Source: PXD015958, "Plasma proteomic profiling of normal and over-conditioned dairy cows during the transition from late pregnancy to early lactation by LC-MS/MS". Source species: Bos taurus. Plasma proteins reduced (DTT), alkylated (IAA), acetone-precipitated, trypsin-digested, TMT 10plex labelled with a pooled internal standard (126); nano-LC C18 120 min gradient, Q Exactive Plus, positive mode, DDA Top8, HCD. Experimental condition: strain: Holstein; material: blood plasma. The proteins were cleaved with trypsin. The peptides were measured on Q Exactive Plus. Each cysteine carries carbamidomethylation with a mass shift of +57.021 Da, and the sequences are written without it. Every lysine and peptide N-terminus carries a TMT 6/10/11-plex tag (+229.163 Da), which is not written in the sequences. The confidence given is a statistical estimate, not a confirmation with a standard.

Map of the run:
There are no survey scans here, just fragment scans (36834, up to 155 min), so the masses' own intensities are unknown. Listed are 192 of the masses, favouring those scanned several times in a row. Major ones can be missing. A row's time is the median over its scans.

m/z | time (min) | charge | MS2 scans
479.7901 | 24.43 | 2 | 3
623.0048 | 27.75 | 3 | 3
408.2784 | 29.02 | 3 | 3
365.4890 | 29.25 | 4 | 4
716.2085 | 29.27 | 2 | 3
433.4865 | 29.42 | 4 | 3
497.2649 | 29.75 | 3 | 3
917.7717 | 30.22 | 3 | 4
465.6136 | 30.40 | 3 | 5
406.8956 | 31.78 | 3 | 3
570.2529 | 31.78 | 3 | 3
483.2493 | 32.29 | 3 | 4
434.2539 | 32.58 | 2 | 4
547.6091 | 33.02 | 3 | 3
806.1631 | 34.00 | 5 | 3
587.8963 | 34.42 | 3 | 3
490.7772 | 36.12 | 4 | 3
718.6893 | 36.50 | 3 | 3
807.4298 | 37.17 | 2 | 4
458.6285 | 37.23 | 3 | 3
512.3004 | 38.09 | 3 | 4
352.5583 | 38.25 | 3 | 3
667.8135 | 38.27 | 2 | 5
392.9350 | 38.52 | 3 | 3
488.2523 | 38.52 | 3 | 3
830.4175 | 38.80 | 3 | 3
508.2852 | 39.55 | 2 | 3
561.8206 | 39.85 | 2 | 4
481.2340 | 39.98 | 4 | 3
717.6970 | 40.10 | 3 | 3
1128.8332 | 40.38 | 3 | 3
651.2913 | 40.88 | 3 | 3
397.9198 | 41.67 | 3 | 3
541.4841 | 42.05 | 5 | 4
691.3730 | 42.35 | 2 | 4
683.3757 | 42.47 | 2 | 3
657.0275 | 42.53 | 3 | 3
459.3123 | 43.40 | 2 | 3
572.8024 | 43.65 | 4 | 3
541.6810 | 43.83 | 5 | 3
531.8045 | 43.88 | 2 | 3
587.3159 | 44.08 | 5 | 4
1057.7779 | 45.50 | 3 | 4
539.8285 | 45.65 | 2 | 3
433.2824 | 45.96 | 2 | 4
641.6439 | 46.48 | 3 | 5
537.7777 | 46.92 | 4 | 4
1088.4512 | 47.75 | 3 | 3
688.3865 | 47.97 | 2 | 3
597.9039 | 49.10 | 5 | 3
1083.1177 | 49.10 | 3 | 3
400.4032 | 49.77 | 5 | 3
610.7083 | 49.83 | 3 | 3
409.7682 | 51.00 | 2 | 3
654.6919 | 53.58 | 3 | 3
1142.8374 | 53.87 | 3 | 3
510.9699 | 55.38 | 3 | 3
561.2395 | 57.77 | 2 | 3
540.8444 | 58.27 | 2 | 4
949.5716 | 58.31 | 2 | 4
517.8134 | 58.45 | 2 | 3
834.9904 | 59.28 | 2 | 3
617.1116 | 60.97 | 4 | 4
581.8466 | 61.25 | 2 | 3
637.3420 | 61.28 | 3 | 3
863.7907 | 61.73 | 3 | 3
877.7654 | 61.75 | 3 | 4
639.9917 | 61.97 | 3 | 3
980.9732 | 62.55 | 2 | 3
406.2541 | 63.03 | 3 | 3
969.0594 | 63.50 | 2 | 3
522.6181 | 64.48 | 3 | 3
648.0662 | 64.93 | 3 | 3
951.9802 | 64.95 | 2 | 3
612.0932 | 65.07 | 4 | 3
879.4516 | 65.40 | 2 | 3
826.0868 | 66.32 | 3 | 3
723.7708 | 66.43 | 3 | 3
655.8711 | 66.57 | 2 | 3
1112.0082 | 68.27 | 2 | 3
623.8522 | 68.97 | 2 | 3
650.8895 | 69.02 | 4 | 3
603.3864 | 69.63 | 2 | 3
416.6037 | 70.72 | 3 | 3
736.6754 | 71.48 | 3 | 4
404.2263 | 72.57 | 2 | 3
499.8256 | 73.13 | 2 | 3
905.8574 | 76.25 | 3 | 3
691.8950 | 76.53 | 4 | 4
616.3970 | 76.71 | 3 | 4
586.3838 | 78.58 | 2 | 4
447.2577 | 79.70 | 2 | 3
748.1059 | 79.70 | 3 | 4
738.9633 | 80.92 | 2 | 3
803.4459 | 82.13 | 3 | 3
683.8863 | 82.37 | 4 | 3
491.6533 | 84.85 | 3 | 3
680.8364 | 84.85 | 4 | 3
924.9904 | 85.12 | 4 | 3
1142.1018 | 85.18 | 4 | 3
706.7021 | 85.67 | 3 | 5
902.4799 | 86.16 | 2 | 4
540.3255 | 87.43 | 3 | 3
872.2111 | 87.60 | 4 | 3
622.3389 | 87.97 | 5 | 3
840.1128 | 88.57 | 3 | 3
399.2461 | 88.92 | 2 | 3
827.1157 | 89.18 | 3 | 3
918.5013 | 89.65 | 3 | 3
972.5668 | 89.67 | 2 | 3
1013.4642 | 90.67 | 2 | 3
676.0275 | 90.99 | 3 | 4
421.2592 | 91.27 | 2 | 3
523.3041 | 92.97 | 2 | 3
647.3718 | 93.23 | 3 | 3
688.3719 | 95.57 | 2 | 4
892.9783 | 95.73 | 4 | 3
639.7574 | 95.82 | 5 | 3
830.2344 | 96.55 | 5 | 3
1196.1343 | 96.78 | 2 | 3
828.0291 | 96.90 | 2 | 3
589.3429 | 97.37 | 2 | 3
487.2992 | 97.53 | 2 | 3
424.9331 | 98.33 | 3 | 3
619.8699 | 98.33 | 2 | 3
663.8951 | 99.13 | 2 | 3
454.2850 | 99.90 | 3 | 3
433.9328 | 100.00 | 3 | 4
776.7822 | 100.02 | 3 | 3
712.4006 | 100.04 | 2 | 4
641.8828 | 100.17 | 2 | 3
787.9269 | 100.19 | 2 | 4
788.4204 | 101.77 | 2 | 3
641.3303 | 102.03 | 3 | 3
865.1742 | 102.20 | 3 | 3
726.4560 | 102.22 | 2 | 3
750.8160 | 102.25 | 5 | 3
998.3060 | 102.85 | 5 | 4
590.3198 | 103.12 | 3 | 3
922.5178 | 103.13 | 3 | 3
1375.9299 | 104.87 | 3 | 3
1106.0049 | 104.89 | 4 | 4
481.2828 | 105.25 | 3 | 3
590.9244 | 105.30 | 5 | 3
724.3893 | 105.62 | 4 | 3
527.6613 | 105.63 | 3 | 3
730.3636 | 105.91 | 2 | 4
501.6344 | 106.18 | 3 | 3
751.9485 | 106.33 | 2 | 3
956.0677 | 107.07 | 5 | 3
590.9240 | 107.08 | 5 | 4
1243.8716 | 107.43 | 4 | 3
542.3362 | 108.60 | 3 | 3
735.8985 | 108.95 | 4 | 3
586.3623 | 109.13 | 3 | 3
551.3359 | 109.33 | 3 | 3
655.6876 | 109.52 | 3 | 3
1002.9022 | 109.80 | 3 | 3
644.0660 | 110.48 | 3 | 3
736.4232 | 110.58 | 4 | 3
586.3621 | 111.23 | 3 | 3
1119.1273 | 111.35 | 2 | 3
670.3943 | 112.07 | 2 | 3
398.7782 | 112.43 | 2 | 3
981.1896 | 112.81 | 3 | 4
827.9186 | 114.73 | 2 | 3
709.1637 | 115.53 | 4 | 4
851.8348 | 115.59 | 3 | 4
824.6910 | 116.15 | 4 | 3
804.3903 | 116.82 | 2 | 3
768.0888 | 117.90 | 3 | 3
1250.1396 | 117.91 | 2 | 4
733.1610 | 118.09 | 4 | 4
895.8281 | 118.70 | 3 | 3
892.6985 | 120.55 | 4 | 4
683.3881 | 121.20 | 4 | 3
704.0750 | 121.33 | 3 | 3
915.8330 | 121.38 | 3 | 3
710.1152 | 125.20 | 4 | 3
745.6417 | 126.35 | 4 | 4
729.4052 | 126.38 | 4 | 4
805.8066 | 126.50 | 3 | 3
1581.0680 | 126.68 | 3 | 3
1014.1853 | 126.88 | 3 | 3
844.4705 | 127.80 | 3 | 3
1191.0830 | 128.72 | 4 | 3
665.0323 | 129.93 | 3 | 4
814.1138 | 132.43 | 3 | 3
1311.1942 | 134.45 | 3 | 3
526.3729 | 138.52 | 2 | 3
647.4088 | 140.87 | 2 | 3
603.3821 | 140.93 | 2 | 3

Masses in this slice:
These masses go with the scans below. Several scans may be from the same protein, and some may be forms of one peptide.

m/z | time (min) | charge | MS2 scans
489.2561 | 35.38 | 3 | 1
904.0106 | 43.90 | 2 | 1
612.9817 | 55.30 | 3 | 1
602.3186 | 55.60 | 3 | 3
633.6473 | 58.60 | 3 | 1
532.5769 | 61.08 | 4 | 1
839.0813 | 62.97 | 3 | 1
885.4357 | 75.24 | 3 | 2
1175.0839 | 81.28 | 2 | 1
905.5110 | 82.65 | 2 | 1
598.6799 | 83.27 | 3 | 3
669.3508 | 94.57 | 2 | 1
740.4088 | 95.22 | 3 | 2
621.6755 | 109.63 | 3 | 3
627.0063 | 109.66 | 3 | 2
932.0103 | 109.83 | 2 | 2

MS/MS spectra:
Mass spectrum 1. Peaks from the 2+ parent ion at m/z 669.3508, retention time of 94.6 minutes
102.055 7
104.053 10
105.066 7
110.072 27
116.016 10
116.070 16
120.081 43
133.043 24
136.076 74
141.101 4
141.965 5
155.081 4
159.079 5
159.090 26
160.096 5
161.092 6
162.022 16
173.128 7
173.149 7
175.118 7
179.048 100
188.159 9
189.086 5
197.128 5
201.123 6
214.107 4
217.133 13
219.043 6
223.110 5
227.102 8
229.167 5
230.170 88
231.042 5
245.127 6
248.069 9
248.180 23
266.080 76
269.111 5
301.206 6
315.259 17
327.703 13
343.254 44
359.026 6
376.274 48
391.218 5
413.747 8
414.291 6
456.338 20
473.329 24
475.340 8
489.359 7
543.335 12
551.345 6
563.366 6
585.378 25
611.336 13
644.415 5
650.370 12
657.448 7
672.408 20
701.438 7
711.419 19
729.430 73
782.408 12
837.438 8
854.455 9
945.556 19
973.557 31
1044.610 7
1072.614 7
Rank 1: ILESGPFVSC
Estimated confidence: 99%
Source protein: Serotransferrin (TF, Q29443)
Peak identities:
imm E: 102.055
imm F: 120.081
imm C(cam): 133.043
int GP: 155.081
y1+: 179.048
int PF-CO: 217.133
whole tag: 230.170
int PF: 245.127
y2-H2O+: 248.069
y2+: 266.080
a1+: 315.259
b1+: 343.254
b2+: 456.338
b3+: 585.378
a4+: 644.415
b4+: 672.408
a5+: 701.438
b5-H2O+: 711.419
b5+: 729.430
a7+: 945.556
b7+: 973.557
b8+: 1072.614

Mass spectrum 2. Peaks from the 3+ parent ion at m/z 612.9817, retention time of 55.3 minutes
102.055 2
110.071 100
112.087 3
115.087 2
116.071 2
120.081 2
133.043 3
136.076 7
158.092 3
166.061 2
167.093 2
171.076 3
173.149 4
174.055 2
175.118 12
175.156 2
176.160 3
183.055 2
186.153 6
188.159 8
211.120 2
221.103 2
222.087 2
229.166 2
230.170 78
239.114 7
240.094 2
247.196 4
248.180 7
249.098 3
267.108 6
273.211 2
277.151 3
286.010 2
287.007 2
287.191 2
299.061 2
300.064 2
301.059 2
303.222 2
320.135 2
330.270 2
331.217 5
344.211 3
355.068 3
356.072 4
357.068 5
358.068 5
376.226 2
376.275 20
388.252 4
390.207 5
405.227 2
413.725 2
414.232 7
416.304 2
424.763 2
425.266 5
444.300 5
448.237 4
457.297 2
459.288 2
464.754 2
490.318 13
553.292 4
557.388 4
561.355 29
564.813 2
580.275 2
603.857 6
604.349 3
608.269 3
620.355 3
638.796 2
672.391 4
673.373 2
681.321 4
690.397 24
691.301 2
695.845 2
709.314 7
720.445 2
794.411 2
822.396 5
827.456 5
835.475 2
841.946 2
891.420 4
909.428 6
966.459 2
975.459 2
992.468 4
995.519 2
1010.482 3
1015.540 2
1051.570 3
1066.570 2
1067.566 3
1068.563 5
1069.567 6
Rank 1: W[Dioxidation]CTISTHEANK
Estimated confidence: 90%
Source protein: Serotransferrin (TF, Q29443)
Peak identities:
imm E: 102.055
imm H: 110.071
imm C(cam): 133.043
int TH-CO: 211.120
int TH-H2O: 221.103
whole tag: 230.170
int TH: 239.114
int HE-H2O: 249.098
int HE: 267.108
y1+: 376.275
y5-H2O++: 405.227
y5++: 414.232
b1+: 448.237
y6++: 464.754
y2+: 490.318
y3+: 561.355
y8++: 564.813
a2+: 580.275
b2+: 608.269
b8++: 638.796
y4-H2O+: 672.391
y4-NH3+: 673.373
a3+: 681.321
y4+: 690.397
b3-H2O+: 691.301
b3+: 709.314
a4+: 794.411
b4+: 822.396
y5+: 827.456
b5-H2O+: 891.420
b5+: 909.428
b6-H2O+: 992.468
b6+: 1010.482
y7+: 1015.540

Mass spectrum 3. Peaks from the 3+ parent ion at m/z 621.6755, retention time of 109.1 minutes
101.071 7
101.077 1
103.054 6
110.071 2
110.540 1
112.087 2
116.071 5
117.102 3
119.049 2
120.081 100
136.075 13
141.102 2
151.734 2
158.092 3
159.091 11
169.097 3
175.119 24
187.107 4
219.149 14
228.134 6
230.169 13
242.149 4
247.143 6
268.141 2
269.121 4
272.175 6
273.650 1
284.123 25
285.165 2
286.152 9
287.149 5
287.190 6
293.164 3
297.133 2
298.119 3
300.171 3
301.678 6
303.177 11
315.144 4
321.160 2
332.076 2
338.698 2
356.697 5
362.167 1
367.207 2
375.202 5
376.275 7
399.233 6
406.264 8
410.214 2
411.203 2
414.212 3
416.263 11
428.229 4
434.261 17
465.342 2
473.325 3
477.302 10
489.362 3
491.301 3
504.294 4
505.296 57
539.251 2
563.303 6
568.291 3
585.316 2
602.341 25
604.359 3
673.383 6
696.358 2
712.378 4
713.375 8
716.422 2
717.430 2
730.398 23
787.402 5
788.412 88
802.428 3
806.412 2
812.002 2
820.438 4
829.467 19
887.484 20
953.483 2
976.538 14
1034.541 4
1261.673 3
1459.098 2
Rank 1: GFAPADVFVQWLQR
Estimated confidence: 99%
Source protein: Ig mu chain C region (A0A3Q1M032)
Peak identities:
imm Q: 101.071
imm R-NH3: 112.087
imm F: 120.081
int AP-CO: 141.102
y1-NH3+: 158.092
imm W: 159.091
int AP: 169.097
y1+: 175.119
int VF-CO: 219.149
int VQ: 228.134
whole tag: 230.169
int LQ: 242.149
int VF: 247.143
int WL-CO: 272.175
int PAD: 284.123
y2-H2O+: 285.165
y2-NH3+: 286.152
int QW-CO: 287.149
b1+: 287.190
y4-NH3++: 293.164
int WL: 300.171
y4++: 301.678
y2+: 303.177
int QW: 315.144
int FVQ: 375.202
y3-NH3+: 399.233
a2+: 406.264
int VQW: 414.212
y3+: 416.263
int QWL: 428.229
b2+: 434.261
a3+: 477.302
b3+: 505.296
y4-NH3+: 585.316
b4+: 602.341
b5+: 673.383
y5-NH3+: 713.375
y5+: 730.398
b6+: 788.412
y6+: 829.467
b7+: 887.484
y7+: 976.538
b8+: 1034.541
b10+: 1261.673

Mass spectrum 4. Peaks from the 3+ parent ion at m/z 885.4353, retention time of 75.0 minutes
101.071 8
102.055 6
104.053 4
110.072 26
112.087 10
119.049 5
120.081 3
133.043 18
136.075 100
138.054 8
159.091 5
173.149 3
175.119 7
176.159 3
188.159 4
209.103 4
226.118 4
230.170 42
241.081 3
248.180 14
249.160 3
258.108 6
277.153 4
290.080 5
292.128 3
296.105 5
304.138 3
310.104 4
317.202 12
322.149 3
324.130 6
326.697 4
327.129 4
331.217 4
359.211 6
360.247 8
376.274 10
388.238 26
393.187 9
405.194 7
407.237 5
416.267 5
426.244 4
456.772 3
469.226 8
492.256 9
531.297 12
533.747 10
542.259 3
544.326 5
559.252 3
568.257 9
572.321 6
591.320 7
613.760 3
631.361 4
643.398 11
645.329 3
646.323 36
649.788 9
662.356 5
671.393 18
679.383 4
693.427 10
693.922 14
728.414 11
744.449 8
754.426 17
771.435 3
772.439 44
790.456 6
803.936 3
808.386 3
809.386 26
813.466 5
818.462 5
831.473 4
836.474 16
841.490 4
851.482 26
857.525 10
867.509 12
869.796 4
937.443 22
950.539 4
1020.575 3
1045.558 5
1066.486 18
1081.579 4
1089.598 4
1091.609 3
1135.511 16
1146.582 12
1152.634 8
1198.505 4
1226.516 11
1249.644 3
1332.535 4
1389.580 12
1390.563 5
Rank 1: SVDNYQECYLAM[Oxidation]VPSHAVVAR
Estimated confidence: 80%
Next best: SVDNYEQCYLAM[Oxidation]VPSHAVVAR (prob. 10%)
Source protein: a variant or close relative of Serotransferrin (TF, Q29443), if the peptide is right
Peak identities (first sequence):
imm Q: 101.071
imm E: 102.055
imm M: 104.053
imm H: 110.072
imm R-NH3: 112.087
imm C(cam): 133.043
imm Y: 136.075
y1+: 175.119
whole tag: 230.170
int PSH-H2O: 304.138
b1+: 317.202
int PSH: 322.149
y6++: 326.697
int PSHA: 393.187
int HAVV: 407.237
b2+: 416.267
int PSHAV: 492.256
b3+: 531.297
int PSHAVV: 591.320
y8-H2O+: 818.462
y8+: 836.474

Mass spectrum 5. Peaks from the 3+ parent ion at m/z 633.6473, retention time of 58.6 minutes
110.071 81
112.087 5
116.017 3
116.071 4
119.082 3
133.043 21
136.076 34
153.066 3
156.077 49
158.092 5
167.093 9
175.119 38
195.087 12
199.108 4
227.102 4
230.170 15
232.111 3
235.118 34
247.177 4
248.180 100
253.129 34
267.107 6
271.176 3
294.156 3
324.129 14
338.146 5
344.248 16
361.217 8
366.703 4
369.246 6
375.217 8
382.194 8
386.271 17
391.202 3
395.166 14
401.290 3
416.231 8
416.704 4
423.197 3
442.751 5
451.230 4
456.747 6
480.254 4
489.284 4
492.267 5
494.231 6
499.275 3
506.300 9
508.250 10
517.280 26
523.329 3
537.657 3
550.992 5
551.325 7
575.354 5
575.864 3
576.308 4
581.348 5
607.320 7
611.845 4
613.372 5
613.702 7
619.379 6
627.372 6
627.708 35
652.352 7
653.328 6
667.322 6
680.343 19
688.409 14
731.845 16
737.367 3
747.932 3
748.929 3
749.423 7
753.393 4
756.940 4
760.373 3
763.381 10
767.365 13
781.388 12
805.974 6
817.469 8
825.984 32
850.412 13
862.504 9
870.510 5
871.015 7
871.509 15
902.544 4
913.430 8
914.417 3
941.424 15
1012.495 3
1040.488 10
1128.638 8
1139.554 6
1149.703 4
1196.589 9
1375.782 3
Rank 1: GETYTCVVGHEALPH
Estimated confidence: 99%
Source protein: Ig mu chain C region (A0A3Q1M032)
Peak identities:
imm H: 110.071
imm C(cam): 133.043
imm Y: 136.076
y1+: 156.077
whole tag: 230.170
y2-H2O+: 235.118
y2+: 253.129
int VGH: 294.156
int GHE: 324.129
int HEA: 338.146
int GHEA: 395.166
b2+: 416.231
int VGHE: 423.197
int HEAL: 451.230
a3+: 489.284
b3-H2O+: 499.275
b3+: 517.280
a4+: 652.352
b10++: 667.322
b4+: 680.343
b11++: 731.845
a5+: 753.393
y7+: 760.373
b5-H2O+: 763.381
b12++: 767.365
b5+: 781.388
a6+: 913.430
b6+: 941.424
a7+: 1012.495
b7+: 1040.488
b8+: 1139.554
b9+: 1196.589

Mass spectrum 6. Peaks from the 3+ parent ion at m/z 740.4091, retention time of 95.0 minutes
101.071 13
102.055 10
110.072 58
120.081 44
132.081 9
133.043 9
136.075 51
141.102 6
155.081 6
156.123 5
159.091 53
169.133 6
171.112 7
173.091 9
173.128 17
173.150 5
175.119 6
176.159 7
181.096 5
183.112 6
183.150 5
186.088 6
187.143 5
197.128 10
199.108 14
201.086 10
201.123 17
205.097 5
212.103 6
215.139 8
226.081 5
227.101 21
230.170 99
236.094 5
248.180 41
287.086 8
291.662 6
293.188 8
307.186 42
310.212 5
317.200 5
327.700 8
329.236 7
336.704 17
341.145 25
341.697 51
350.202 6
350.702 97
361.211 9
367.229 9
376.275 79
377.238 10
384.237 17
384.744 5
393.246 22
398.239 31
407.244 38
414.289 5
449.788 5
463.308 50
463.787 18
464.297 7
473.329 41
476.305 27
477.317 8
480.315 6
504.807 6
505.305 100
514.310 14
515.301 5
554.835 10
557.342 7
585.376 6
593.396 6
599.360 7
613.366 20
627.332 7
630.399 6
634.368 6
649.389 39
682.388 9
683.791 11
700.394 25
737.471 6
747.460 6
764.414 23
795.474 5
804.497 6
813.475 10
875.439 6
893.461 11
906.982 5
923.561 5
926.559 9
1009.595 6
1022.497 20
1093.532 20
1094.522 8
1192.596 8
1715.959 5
Rank 1: FVHSILTVAEEDWSK
Estimated confidence: 99%
Source protein: Ig mu chain C region (A0A3Q1M032)
Peak identities:
imm E: 102.055
imm H: 110.072
imm F: 120.081
imm W: 159.091
int VA: 171.112
int AE-CO: 173.091
int SI-CO: 173.128
int SI-H2O: 183.112
int LT-CO: 187.143
int LT-H2O: 197.128
int AE: 201.086
int SI: 201.123
int LT: 215.139
whole tag: 230.170
b3++: 307.186
b4-H2O++: 341.697
b4++: 350.702
y1+: 376.275
b1+: 377.238
b5-H2O++: 398.239
b5++: 407.244
y2+: 463.308
b6++: 463.787
b2+: 476.305
b7-H2O++: 505.305
b7++: 514.310
b8-H2O++: 554.835
a3+: 585.376
b9++: 599.360
b3+: 613.366
y3+: 649.389
b4-H2O+: 682.388
b4+: 700.394
y4+: 764.414
b5-H2O+: 795.474
b5+: 813.475
y5-H2O+: 875.439
y5+: 893.461
b6+: 926.559
b7-H2O+: 1009.595
y6+: 1022.497
y7+: 1093.532
y8+: 1192.596

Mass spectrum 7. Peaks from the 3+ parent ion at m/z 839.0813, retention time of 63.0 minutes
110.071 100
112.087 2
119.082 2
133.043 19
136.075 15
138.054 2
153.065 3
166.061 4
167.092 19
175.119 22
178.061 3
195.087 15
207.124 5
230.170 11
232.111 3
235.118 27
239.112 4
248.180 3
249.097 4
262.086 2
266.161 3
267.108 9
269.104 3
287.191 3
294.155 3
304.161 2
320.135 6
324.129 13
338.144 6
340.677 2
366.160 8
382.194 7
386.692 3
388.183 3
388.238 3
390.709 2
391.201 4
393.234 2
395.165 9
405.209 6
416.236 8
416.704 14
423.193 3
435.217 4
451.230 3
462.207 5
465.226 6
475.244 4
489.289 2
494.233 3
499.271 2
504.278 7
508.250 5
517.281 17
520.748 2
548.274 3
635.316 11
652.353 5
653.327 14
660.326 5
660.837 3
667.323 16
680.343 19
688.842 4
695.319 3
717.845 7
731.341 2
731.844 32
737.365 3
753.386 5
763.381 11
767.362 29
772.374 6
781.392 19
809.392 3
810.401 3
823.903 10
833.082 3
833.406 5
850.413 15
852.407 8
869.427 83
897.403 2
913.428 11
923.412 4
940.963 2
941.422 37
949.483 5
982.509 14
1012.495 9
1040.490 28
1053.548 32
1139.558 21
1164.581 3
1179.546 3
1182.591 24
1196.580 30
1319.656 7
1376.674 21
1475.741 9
Relative to scan 5, the neutral mass is about 616.30 Da heavier. Shared peaks include that scan's b5+, b6+, b7+, b8+, b9+, b10++, b11++ and b12++. Moved by the same mass: that scan's y1+ to 772.374 (y6+ here), y2+ to 869.427 (y7+ here), y7+ to 1376.674 (y12+ here).
Rank 1: GETYTCVVGHEALPHMVTER
Estimated confidence: 99%
Source protein: Ig mu chain C region (A0A3Q1M032)
Peak identities:
imm H: 110.071
imm R-NH3: 112.087
imm C(cam): 133.043
imm Y: 136.075
int GH-CO: 167.092
y1+: 175.119
int GH: 195.087
int PH-CO: 207.124
whole tag: 230.170
int PH: 235.118
int HE-CO: 239.112
int HE-H2O: 249.097
int TC: 262.086
int HE: 267.108
int HM: 269.104
b1+: 287.191
int VGH: 294.155
y2+: 304.161
int HEA-H2O: 320.135
int GHE: 324.129
int HEA: 338.144
int PHM: 366.160
y6++: 386.692
y3-NH3+: 388.183
a2+: 388.238
int GHEA: 395.165
y3+: 405.209
b2+: 416.236
y7++: 435.217
int HEAL: 451.230
int PHMV: 465.226
a3+: 489.289
b3-H2O+: 499.271
y4+: 504.278
b3+: 517.281
y5+: 635.316
a4+: 652.353
y11++: 660.326
b10++: 667.323
b4+: 680.343
y12++: 688.842
int PHMVTE: 695.319
b11++: 731.844
b5-H2O+: 763.381
b12++: 767.362
y6+: 772.374
b5+: 781.392
b13++: 823.903
p-H2O+++: 833.082
p-NH3+++: 833.406
y7-NH3+: 852.407
y7+: 869.427
a6+: 913.428
b6-H2O+: 923.412
b15++: 940.963
b6+: 941.422
y8+: 982.509
a7+: 1012.495
b7+: 1040.490
y9+: 1053.548
b8+: 1139.558
y10-H2O+: 1164.581
y10+: 1182.591
b9+: 1196.580
y11+: 1319.656
y12+: 1376.674
y13+: 1475.741

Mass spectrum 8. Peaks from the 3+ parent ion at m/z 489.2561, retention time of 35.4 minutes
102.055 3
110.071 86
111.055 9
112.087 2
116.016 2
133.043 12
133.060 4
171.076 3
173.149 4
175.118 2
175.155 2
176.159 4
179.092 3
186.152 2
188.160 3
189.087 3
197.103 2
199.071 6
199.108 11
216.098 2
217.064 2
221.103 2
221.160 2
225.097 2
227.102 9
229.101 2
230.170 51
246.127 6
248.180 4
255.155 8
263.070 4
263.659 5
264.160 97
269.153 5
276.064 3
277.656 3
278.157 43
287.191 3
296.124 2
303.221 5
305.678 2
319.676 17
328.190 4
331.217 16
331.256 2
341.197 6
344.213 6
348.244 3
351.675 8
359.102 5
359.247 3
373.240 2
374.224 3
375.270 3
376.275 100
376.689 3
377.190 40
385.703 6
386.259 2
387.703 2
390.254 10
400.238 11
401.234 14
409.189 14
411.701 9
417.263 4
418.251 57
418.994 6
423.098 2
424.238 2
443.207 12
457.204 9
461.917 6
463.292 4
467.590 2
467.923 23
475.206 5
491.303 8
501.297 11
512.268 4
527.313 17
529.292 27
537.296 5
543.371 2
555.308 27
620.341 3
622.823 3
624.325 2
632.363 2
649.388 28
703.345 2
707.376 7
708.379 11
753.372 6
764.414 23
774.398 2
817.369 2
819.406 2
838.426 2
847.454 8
Rank 1: TSHM[Oxidation]DCIK
Estimated confidence: 99%
Source protein: Serotransferrin (TF, Q29443)
Peak identities:
imm H: 110.071
imm C(cam): 133.043
int SH-CO: 197.103
int SH: 225.097
whole tag: 230.170
int M[Oxidation]D: 263.070
b3-H2O++: 269.153
int DC: 276.064
b3++: 278.157
a1+: 303.221
b1+: 331.217
b4++: 351.675
y1-NH3+: 359.247
y1+: 376.275
a2+: 390.254
b2-H2O+: 400.238
b5++: 409.189
b2+: 418.251
int M[Oxidation]DC: 423.098
p-CH4SO+++: 467.923
a3+: 527.313
b3-H2O+: 537.296
b3+: 555.308
y3-NH3+: 632.363
y3+: 649.388
b5-CH4SO+: 753.372
y4+: 764.414
b5+: 817.369
y5-CH4SO+: 847.454

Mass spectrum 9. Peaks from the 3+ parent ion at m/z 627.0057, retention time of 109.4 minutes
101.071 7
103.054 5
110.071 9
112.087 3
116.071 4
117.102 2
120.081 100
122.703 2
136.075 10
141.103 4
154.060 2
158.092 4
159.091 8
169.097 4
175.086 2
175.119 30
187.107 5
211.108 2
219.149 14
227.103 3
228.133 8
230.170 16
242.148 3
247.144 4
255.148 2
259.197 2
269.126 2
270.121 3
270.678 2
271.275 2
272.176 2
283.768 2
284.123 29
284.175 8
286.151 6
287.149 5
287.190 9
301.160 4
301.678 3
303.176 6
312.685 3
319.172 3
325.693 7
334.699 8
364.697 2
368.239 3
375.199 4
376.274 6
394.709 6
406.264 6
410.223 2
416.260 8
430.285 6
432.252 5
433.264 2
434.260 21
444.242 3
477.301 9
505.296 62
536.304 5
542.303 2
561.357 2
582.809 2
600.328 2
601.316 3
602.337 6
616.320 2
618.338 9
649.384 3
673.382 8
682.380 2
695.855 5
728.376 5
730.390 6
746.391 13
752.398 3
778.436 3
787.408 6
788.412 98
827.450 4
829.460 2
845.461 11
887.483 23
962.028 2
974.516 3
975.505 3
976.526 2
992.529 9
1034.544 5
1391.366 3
Against scan 3, the neutral mass is about 15.99 Da heavier. Shared peaks include that scan's b3+, b5+, b6+, b7+, b8+, y1+, y2+ and y3+. Moved by the same mass: that scan's y5+ to 746.391, y6+ to 845.461, y7+ to 992.529.
Rank 1: GFAPADVFVQW[Oxidation]LQR
Estimated confidence: 75%
Source protein: Ig mu chain C region (A0A3Q1M032), if the peptide is right
Peak identities:
imm Q: 101.071
imm R-NH3: 112.087
imm F: 120.081
int AP-CO: 141.103
y1-NH3+: 158.092
imm W: 159.091
int AP: 169.097
y1+: 175.119
int VF-CO: 219.149
int VQ: 228.133
whole tag: 230.170
int LQ: 242.148
int VF: 247.144
a1+: 259.197
int PAD: 284.123
y2-NH3+: 286.151
b1+: 287.190
y4-NH3++: 301.160
y2+: 303.176
int FVQ: 375.199
a2+: 406.264
y3+: 416.260
b2+: 434.260
a3+: 477.301
b3+: 505.296
y4+: 618.338
b5+: 673.382
y5+: 746.391
b6+: 788.412
y6+: 845.461
b7+: 887.483
y7-NH3+: 975.505
y7+: 992.529
b8+: 1034.544

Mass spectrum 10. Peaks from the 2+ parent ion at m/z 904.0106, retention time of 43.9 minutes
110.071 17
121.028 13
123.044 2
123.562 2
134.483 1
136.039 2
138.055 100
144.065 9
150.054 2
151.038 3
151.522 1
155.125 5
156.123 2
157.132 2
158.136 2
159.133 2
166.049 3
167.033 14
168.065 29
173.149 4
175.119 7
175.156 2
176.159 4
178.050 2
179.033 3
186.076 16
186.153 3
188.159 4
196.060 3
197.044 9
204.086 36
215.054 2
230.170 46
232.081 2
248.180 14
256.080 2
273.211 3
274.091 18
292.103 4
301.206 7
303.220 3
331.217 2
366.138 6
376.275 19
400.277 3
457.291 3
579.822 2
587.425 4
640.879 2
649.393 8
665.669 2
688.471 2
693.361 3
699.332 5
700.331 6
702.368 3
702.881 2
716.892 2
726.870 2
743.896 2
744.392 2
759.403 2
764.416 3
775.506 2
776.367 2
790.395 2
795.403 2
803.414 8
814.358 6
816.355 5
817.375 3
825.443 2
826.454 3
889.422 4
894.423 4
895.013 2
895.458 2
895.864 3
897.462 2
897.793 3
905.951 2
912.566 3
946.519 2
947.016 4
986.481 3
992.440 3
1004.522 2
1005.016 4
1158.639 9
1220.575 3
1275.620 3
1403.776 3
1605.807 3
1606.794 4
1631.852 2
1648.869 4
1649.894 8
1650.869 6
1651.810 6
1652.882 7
Against scan 8, the neutral mass is about 341.26 Da heavier. Shared peaks include that scan's y1+, y3+ and y4+. Shifted by that mass, divided by the ion's charge: that scan's b5+ to 1158.639 (b6+ here), b5++ to 579.822 (b6++ here).
Rank 1: KTSHMDCIK
Estimated confidence: 90%
Source protein: Serotransferrin (TF, Q29443)
Peak identities:
imm H: 110.071
whole tag: 230.170
y1+: 376.275
b6++: 579.822
b1+: 587.425
y3+: 649.393
b2+: 688.471
y4+: 764.416
b3+: 775.506
p-H2O++: 895.013
y5+: 895.458
b4+: 912.566
b6+: 1158.639
y8+: 1220.575

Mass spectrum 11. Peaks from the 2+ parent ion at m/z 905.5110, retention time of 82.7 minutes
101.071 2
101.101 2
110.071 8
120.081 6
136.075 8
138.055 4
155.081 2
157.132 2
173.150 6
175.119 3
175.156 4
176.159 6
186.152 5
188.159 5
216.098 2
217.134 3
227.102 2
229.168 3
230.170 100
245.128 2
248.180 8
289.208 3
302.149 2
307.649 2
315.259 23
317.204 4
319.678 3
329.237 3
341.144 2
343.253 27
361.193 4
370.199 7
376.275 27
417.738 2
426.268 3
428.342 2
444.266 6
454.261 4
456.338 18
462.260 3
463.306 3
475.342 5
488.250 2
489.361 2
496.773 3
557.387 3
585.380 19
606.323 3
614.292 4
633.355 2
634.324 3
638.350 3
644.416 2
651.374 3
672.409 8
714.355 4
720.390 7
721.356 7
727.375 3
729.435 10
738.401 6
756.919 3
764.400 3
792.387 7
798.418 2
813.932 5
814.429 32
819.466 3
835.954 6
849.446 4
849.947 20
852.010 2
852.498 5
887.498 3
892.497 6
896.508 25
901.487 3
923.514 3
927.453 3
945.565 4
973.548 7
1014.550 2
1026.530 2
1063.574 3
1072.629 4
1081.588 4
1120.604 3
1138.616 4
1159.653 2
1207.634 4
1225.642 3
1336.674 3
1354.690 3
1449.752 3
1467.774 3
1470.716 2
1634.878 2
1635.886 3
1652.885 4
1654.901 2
Rank 1: none found

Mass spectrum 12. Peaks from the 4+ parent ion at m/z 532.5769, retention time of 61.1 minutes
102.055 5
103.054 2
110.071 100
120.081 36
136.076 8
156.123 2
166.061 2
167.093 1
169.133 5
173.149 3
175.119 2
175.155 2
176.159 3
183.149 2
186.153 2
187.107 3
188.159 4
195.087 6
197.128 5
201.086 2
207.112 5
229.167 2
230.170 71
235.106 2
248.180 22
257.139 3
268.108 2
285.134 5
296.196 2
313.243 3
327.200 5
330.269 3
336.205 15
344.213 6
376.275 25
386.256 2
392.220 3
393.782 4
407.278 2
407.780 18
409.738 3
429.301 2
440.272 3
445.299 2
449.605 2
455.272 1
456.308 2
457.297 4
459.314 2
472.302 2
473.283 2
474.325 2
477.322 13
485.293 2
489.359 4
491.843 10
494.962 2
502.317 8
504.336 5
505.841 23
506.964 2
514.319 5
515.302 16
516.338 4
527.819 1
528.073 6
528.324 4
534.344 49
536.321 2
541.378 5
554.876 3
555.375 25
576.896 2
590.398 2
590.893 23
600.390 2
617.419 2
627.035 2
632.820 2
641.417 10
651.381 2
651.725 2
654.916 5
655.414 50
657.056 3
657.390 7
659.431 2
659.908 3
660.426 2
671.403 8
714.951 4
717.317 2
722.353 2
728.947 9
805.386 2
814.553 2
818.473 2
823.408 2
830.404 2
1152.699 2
Rank 1: NLKPVVAEFHGTK
Estimated confidence: 99%
Source protein: Serotransferrin (TF, Q29443)
Peak identities:
imm E: 102.055
imm H: 110.071
imm F: 120.081
int HG-CO: 167.093
int PV-CO: 169.133
int HG: 195.087
int PV: 197.128
int AE: 201.086
whole tag: 230.170
int FH-CO: 257.139
int FH: 285.134
int PVV: 296.196
y4-H2O++: 327.200
y4++: 336.205
b1+: 344.213
y1+: 376.275
b3++: 407.780
y5++: 409.738
a2+: 429.301
b2-NH3+: 440.272
b4++: 456.308
b2+: 457.297
y2-H2O+: 459.314
y2+: 477.322
b5++: 505.841
y3-H2O+: 516.338
p-H2O++++: 528.073
p-NH3++++: 528.324
y3+: 534.344
b6++: 555.375
b7++: 590.893
b8++: 655.414
y4+: 671.403
b9++: 728.947
b3+: 814.553
y5+: 818.473

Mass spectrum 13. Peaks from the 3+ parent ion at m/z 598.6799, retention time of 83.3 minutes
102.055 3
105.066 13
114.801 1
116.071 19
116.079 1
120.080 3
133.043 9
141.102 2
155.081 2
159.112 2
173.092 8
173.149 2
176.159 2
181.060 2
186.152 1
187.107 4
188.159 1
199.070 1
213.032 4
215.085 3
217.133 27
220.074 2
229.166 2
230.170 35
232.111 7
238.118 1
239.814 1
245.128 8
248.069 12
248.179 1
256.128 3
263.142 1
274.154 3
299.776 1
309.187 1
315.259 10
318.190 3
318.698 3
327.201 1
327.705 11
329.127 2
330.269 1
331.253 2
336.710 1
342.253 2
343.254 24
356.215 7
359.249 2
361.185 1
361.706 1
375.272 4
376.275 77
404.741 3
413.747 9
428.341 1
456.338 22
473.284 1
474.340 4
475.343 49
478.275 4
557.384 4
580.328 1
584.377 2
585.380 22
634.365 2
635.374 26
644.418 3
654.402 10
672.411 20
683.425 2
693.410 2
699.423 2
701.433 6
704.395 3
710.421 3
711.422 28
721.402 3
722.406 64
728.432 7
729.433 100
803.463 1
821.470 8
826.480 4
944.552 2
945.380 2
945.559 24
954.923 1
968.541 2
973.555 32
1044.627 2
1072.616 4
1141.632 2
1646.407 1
Compared with scan 1, this peptide measures about 456.33 Da heavier. Recurring here: that scan's b1+, b2+, b3+, b4+, b5+, b7+ and b8+. Moved by the same mass: scan 1's y1+ to 635.374 (y3+ here), y2+ to 722.406 (y4+ here).
Rank 1: ILESGPFVSCVK
Estimated confidence: 99%
Source protein: Serotransferrin (TF, Q29443)
Peak identities:
imm E: 102.055
imm F: 120.080
imm C(cam): 133.043
int GP: 155.081
int VS-CO: 159.112
int VS: 187.107
int PF-CO: 217.133
int SC-CO: 220.074
whole tag: 230.170
int PF: 245.128
int SC: 248.069
a1+: 315.259
y3++: 318.190
b1+: 343.254
y1-NH3+: 359.249
y4++: 361.706
y1+: 376.275
a2+: 428.341
b2+: 456.338
y2+: 475.343
a3+: 557.384
b3+: 585.380
y3+: 635.374
a4+: 644.418
b4-H2O+: 654.402
b4+: 672.411
a5+: 701.433
y4-H2O+: 704.395
b5-H2O+: 711.422
y4+: 722.406
b5+: 729.433
y5-H2O+: 803.463
y5+: 821.470
b6+: 826.480
a7+: 945.559
y6+: 968.541
b7+: 973.555
a8+: 1044.627
b8+: 1072.616

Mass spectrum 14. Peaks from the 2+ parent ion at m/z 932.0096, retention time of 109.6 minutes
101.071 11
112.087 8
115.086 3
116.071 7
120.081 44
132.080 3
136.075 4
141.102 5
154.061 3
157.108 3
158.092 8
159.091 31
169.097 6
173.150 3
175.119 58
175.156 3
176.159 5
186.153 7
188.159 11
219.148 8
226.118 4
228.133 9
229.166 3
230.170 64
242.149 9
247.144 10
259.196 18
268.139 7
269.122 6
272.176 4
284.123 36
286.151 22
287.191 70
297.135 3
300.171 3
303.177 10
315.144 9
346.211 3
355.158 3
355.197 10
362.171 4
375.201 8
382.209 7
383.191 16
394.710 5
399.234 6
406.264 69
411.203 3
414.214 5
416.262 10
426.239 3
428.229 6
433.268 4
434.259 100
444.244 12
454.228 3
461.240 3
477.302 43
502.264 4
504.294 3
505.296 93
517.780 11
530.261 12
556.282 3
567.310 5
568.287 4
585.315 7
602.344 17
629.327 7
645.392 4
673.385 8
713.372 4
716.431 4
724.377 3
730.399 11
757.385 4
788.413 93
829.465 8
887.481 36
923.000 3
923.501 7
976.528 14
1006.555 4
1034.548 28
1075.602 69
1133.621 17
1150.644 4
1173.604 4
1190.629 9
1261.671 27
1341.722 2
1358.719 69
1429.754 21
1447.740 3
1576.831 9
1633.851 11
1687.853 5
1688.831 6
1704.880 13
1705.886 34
Same neutral mass as scan 3, at another charge and at about the same time. The peaks in common include scan 3's b8+, b10+, y1+, y2+, y3+, y5+, y6+ and y7+.
Rank 1: GFAPADVFVQWLQR
Estimated confidence: 99%
Source protein: Ig mu chain C region (A0A3Q1M032)
Peak identities:
imm Q: 101.071
imm R-NH3: 112.087
imm F: 120.081
int AP-CO: 141.102
y1-H2O+: 157.108
y1-NH3+: 158.092
imm W: 159.091
int AP: 169.097
y1+: 175.119
int VF-CO: 219.148
int VQ: 228.133
whole tag: 230.170
int LQ: 242.149
int VF: 247.144
a1+: 259.196
int WL-CO: 272.176
int PAD: 284.123
y2-NH3+: 286.151
b1+: 287.191
int WL: 300.171
y2+: 303.177
int QW: 315.144
int VFV: 346.211
int APAD: 355.158
int DVF: 362.171
int FVQ: 375.201
int PADV: 383.191
y3-NH3+: 399.234
a2+: 406.264
int VQW: 414.214
y3+: 416.262
int QWL: 428.229
b2+: 434.259
int DVFV: 461.240
a3+: 477.302
b3+: 505.296
int PADVF: 530.261
y4-NH3+: 585.315
b4+: 602.344
int PADVFV: 629.327
a5+: 645.392
b5+: 673.385
y5-NH3+: 713.372
y5+: 730.399
b6+: 788.413
y6+: 829.465
b7+: 887.481
p-H2O++: 923.000
p-NH3++: 923.501
y7+: 976.528
a8+: 1006.555
b8+: 1034.548
y8+: 1075.602
b9+: 1133.621
y9-NH3+: 1173.604
y9+: 1190.629
b10+: 1261.671
y11+: 1358.719
y12+: 1429.754
y13+: 1576.831

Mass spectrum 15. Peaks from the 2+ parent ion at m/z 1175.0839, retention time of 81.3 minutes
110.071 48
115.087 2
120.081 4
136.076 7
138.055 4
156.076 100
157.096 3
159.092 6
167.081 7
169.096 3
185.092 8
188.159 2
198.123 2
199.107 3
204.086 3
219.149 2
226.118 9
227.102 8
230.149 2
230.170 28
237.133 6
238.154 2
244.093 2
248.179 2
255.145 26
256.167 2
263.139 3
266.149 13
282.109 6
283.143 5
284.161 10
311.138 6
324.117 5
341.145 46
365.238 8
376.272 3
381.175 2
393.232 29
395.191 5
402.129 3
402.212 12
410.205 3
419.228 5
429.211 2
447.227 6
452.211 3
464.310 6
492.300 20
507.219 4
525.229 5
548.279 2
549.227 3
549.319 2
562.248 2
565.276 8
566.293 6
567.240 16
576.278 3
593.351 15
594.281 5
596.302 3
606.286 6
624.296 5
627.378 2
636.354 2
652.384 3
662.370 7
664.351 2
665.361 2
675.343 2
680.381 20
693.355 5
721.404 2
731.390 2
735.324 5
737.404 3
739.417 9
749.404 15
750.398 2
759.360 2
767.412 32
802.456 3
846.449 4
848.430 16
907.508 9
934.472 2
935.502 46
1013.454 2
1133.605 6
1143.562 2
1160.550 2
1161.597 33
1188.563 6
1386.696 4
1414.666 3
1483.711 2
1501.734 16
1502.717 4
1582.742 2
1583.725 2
Rank 1: YVTSSPAPEPQDPSVYFVH
Estimated confidence: 99%
Source protein: Ig mu chain C region (A0A3Q1M032)
Peak identities:
imm H: 110.071
imm F: 120.081
imm Y: 136.076
y1+: 156.076
int SP-CO: 157.096
int SP-H2O: 167.081
int PA: 169.096
int SP: 185.092
int PQ-CO: 198.123
int PE-CO: 199.107
int PQ: 226.118
int PE: 227.102
whole tag: 230.170
y2-H2O+: 237.133
int QD: 244.093
y2+: 255.145
int VY: 263.139
int PAP: 266.149
int YF-CO: 283.143
int PSV: 284.161
int YF: 311.138
int PQD: 341.145
a1+: 365.238
b1+: 393.232
int PAPE: 395.191
y3+: 402.212
int VYF: 410.205
int PEPQ: 452.211
a2+: 464.310
b2+: 492.300
int PQDPS: 525.229
y4+: 565.276
int PEPQD: 567.240
b3+: 593.351
int PQDPSV: 624.296
a4+: 652.384
b4-H2O+: 662.370
b4+: 680.381
int PSVYFV: 693.355
a5+: 739.417
b5-H2O+: 749.404
b5+: 767.412
b6-H2O+: 846.449
y7+: 848.430
a7+: 907.508
b7+: 935.502
a9+: 1133.605
b9+: 1161.597
y10+: 1188.563
b11+: 1386.696
y12+: 1414.666
b12-H2O+: 1483.711
b12+: 1501.734
y14+: 1582.742

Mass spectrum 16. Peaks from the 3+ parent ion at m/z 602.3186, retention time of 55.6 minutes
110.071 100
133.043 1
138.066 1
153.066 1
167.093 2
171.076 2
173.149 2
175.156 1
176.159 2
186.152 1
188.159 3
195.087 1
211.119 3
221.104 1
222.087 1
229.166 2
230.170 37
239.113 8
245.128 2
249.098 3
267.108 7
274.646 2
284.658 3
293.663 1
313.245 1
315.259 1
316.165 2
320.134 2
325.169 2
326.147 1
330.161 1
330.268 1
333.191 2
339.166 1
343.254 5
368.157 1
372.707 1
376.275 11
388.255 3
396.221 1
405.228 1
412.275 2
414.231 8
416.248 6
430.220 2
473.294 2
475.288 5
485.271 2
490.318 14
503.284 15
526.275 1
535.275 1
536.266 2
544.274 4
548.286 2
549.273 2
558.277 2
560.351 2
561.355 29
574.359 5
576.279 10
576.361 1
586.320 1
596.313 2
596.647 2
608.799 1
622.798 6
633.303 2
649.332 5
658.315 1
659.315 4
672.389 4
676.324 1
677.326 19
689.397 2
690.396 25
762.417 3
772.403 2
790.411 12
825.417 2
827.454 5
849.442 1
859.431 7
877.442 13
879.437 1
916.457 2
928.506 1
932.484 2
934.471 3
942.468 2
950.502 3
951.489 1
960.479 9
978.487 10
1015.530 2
Compared with scan 2, this peptide measures about 31.99 Da lighter. Recurring here: scan 2's y1+, y2+, y3+, y4+, y5+, y5++ and y7+. Shifted by that mass: that scan's b1+ to 416.248, b2+ to 576.279, b3+ to 677.326, b4+ to 790.411, b5+ to 877.442.
Rank 1: WCTISTHEANK
Estimated confidence: 99%
Source protein: Serotransferrin (TF, Q29443)
Peak identities:
imm H: 110.071
imm C(cam): 133.043
int TH-CO: 211.119
int TH-H2O: 221.104
whole tag: 230.170
int TH: 239.113
int HE-H2O: 249.098
int HE: 267.108
int STH: 326.147
int THE: 368.157
y1+: 376.275
a1+: 388.255
y5-H2O++: 405.228
y5++: 414.231
b1+: 416.248
y2-NH3+: 473.294
y2+: 490.318
a2+: 548.286
b7-H2O++: 549.273
b7++: 558.277
y3+: 561.355
b2+: 576.279
p-H2O+++: 596.313
p-NH3+++: 596.647
b8++: 622.798
a3+: 649.332
b9++: 658.315
b3-H2O+: 659.315
y4-H2O+: 672.389
b3+: 677.326
y4+: 690.396
a4+: 762.417
b4-H2O+: 772.403
b4+: 790.411
y5+: 827.454
a5+: 849.442
b5-H2O+: 859.431
b5+: 877.442
y6+: 928.506
b6-H2O+: 960.479
b6+: 978.487
y7+: 1015.530

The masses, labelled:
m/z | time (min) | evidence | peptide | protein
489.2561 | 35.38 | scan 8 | TSHM[Oxidation]DCIK | TF
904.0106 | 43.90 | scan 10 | KTSHMDCIK | TF
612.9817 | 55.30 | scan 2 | W[Dioxidation]CTISTHEANK | TF
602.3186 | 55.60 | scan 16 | WCTISTHEANK | TF
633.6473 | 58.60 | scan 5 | GETYTCVVGHEALPH | Ig mu chain C region (A0A3Q1M032)
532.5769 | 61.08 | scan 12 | NLKPVVAEFHGTK | TF
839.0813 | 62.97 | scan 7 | GETYTCVVGHEALPHMVTER | Ig mu chain C region (A0A3Q1M032)
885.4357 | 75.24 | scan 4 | SVDNYQECYLAM[Oxidation]VPSHAVVAR (uncertain) | a variant or close relative of TF, if the peptide is right
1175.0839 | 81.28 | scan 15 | YVTSSPAPEPQDPSVYFVH | Ig mu chain C region (A0A3Q1M032)
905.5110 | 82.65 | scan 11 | unlabelled | -
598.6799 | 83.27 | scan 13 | ILESGPFVSCVK | TF
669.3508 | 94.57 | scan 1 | ILESGPFVSC | TF
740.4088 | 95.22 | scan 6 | FVHSILTVAEEDWSK | Ig mu chain C region (A0A3Q1M032)
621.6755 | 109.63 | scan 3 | GFAPADVFVQWLQR | Ig mu chain C region (A0A3Q1M032)
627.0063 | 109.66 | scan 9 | GFAPADVFVQW[Oxidation]LQR (uncertain) | Ig mu chain C region (A0A3Q1M032), if the peptide is right
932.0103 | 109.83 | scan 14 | GFAPADVFVQWLQR | Ig mu chain C region (A0A3Q1M032)

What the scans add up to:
- Scans 1, 2, 8, 10, 12, 13 and 16: 6 peptides of Serotransferrin (TF, Q29443). These scans cover residues 27-37, 48-68 and 94-106 of its 704 residues. Scan 4 may belong here too.
- Scans 3, 5, 6, 7, 14 and 15: 5 peptides of Ig mu chain C region (A0A3Q1M032). These scans cover residues 405-418 and 427-477 of its 503 residues. Scan 9 may belong here too.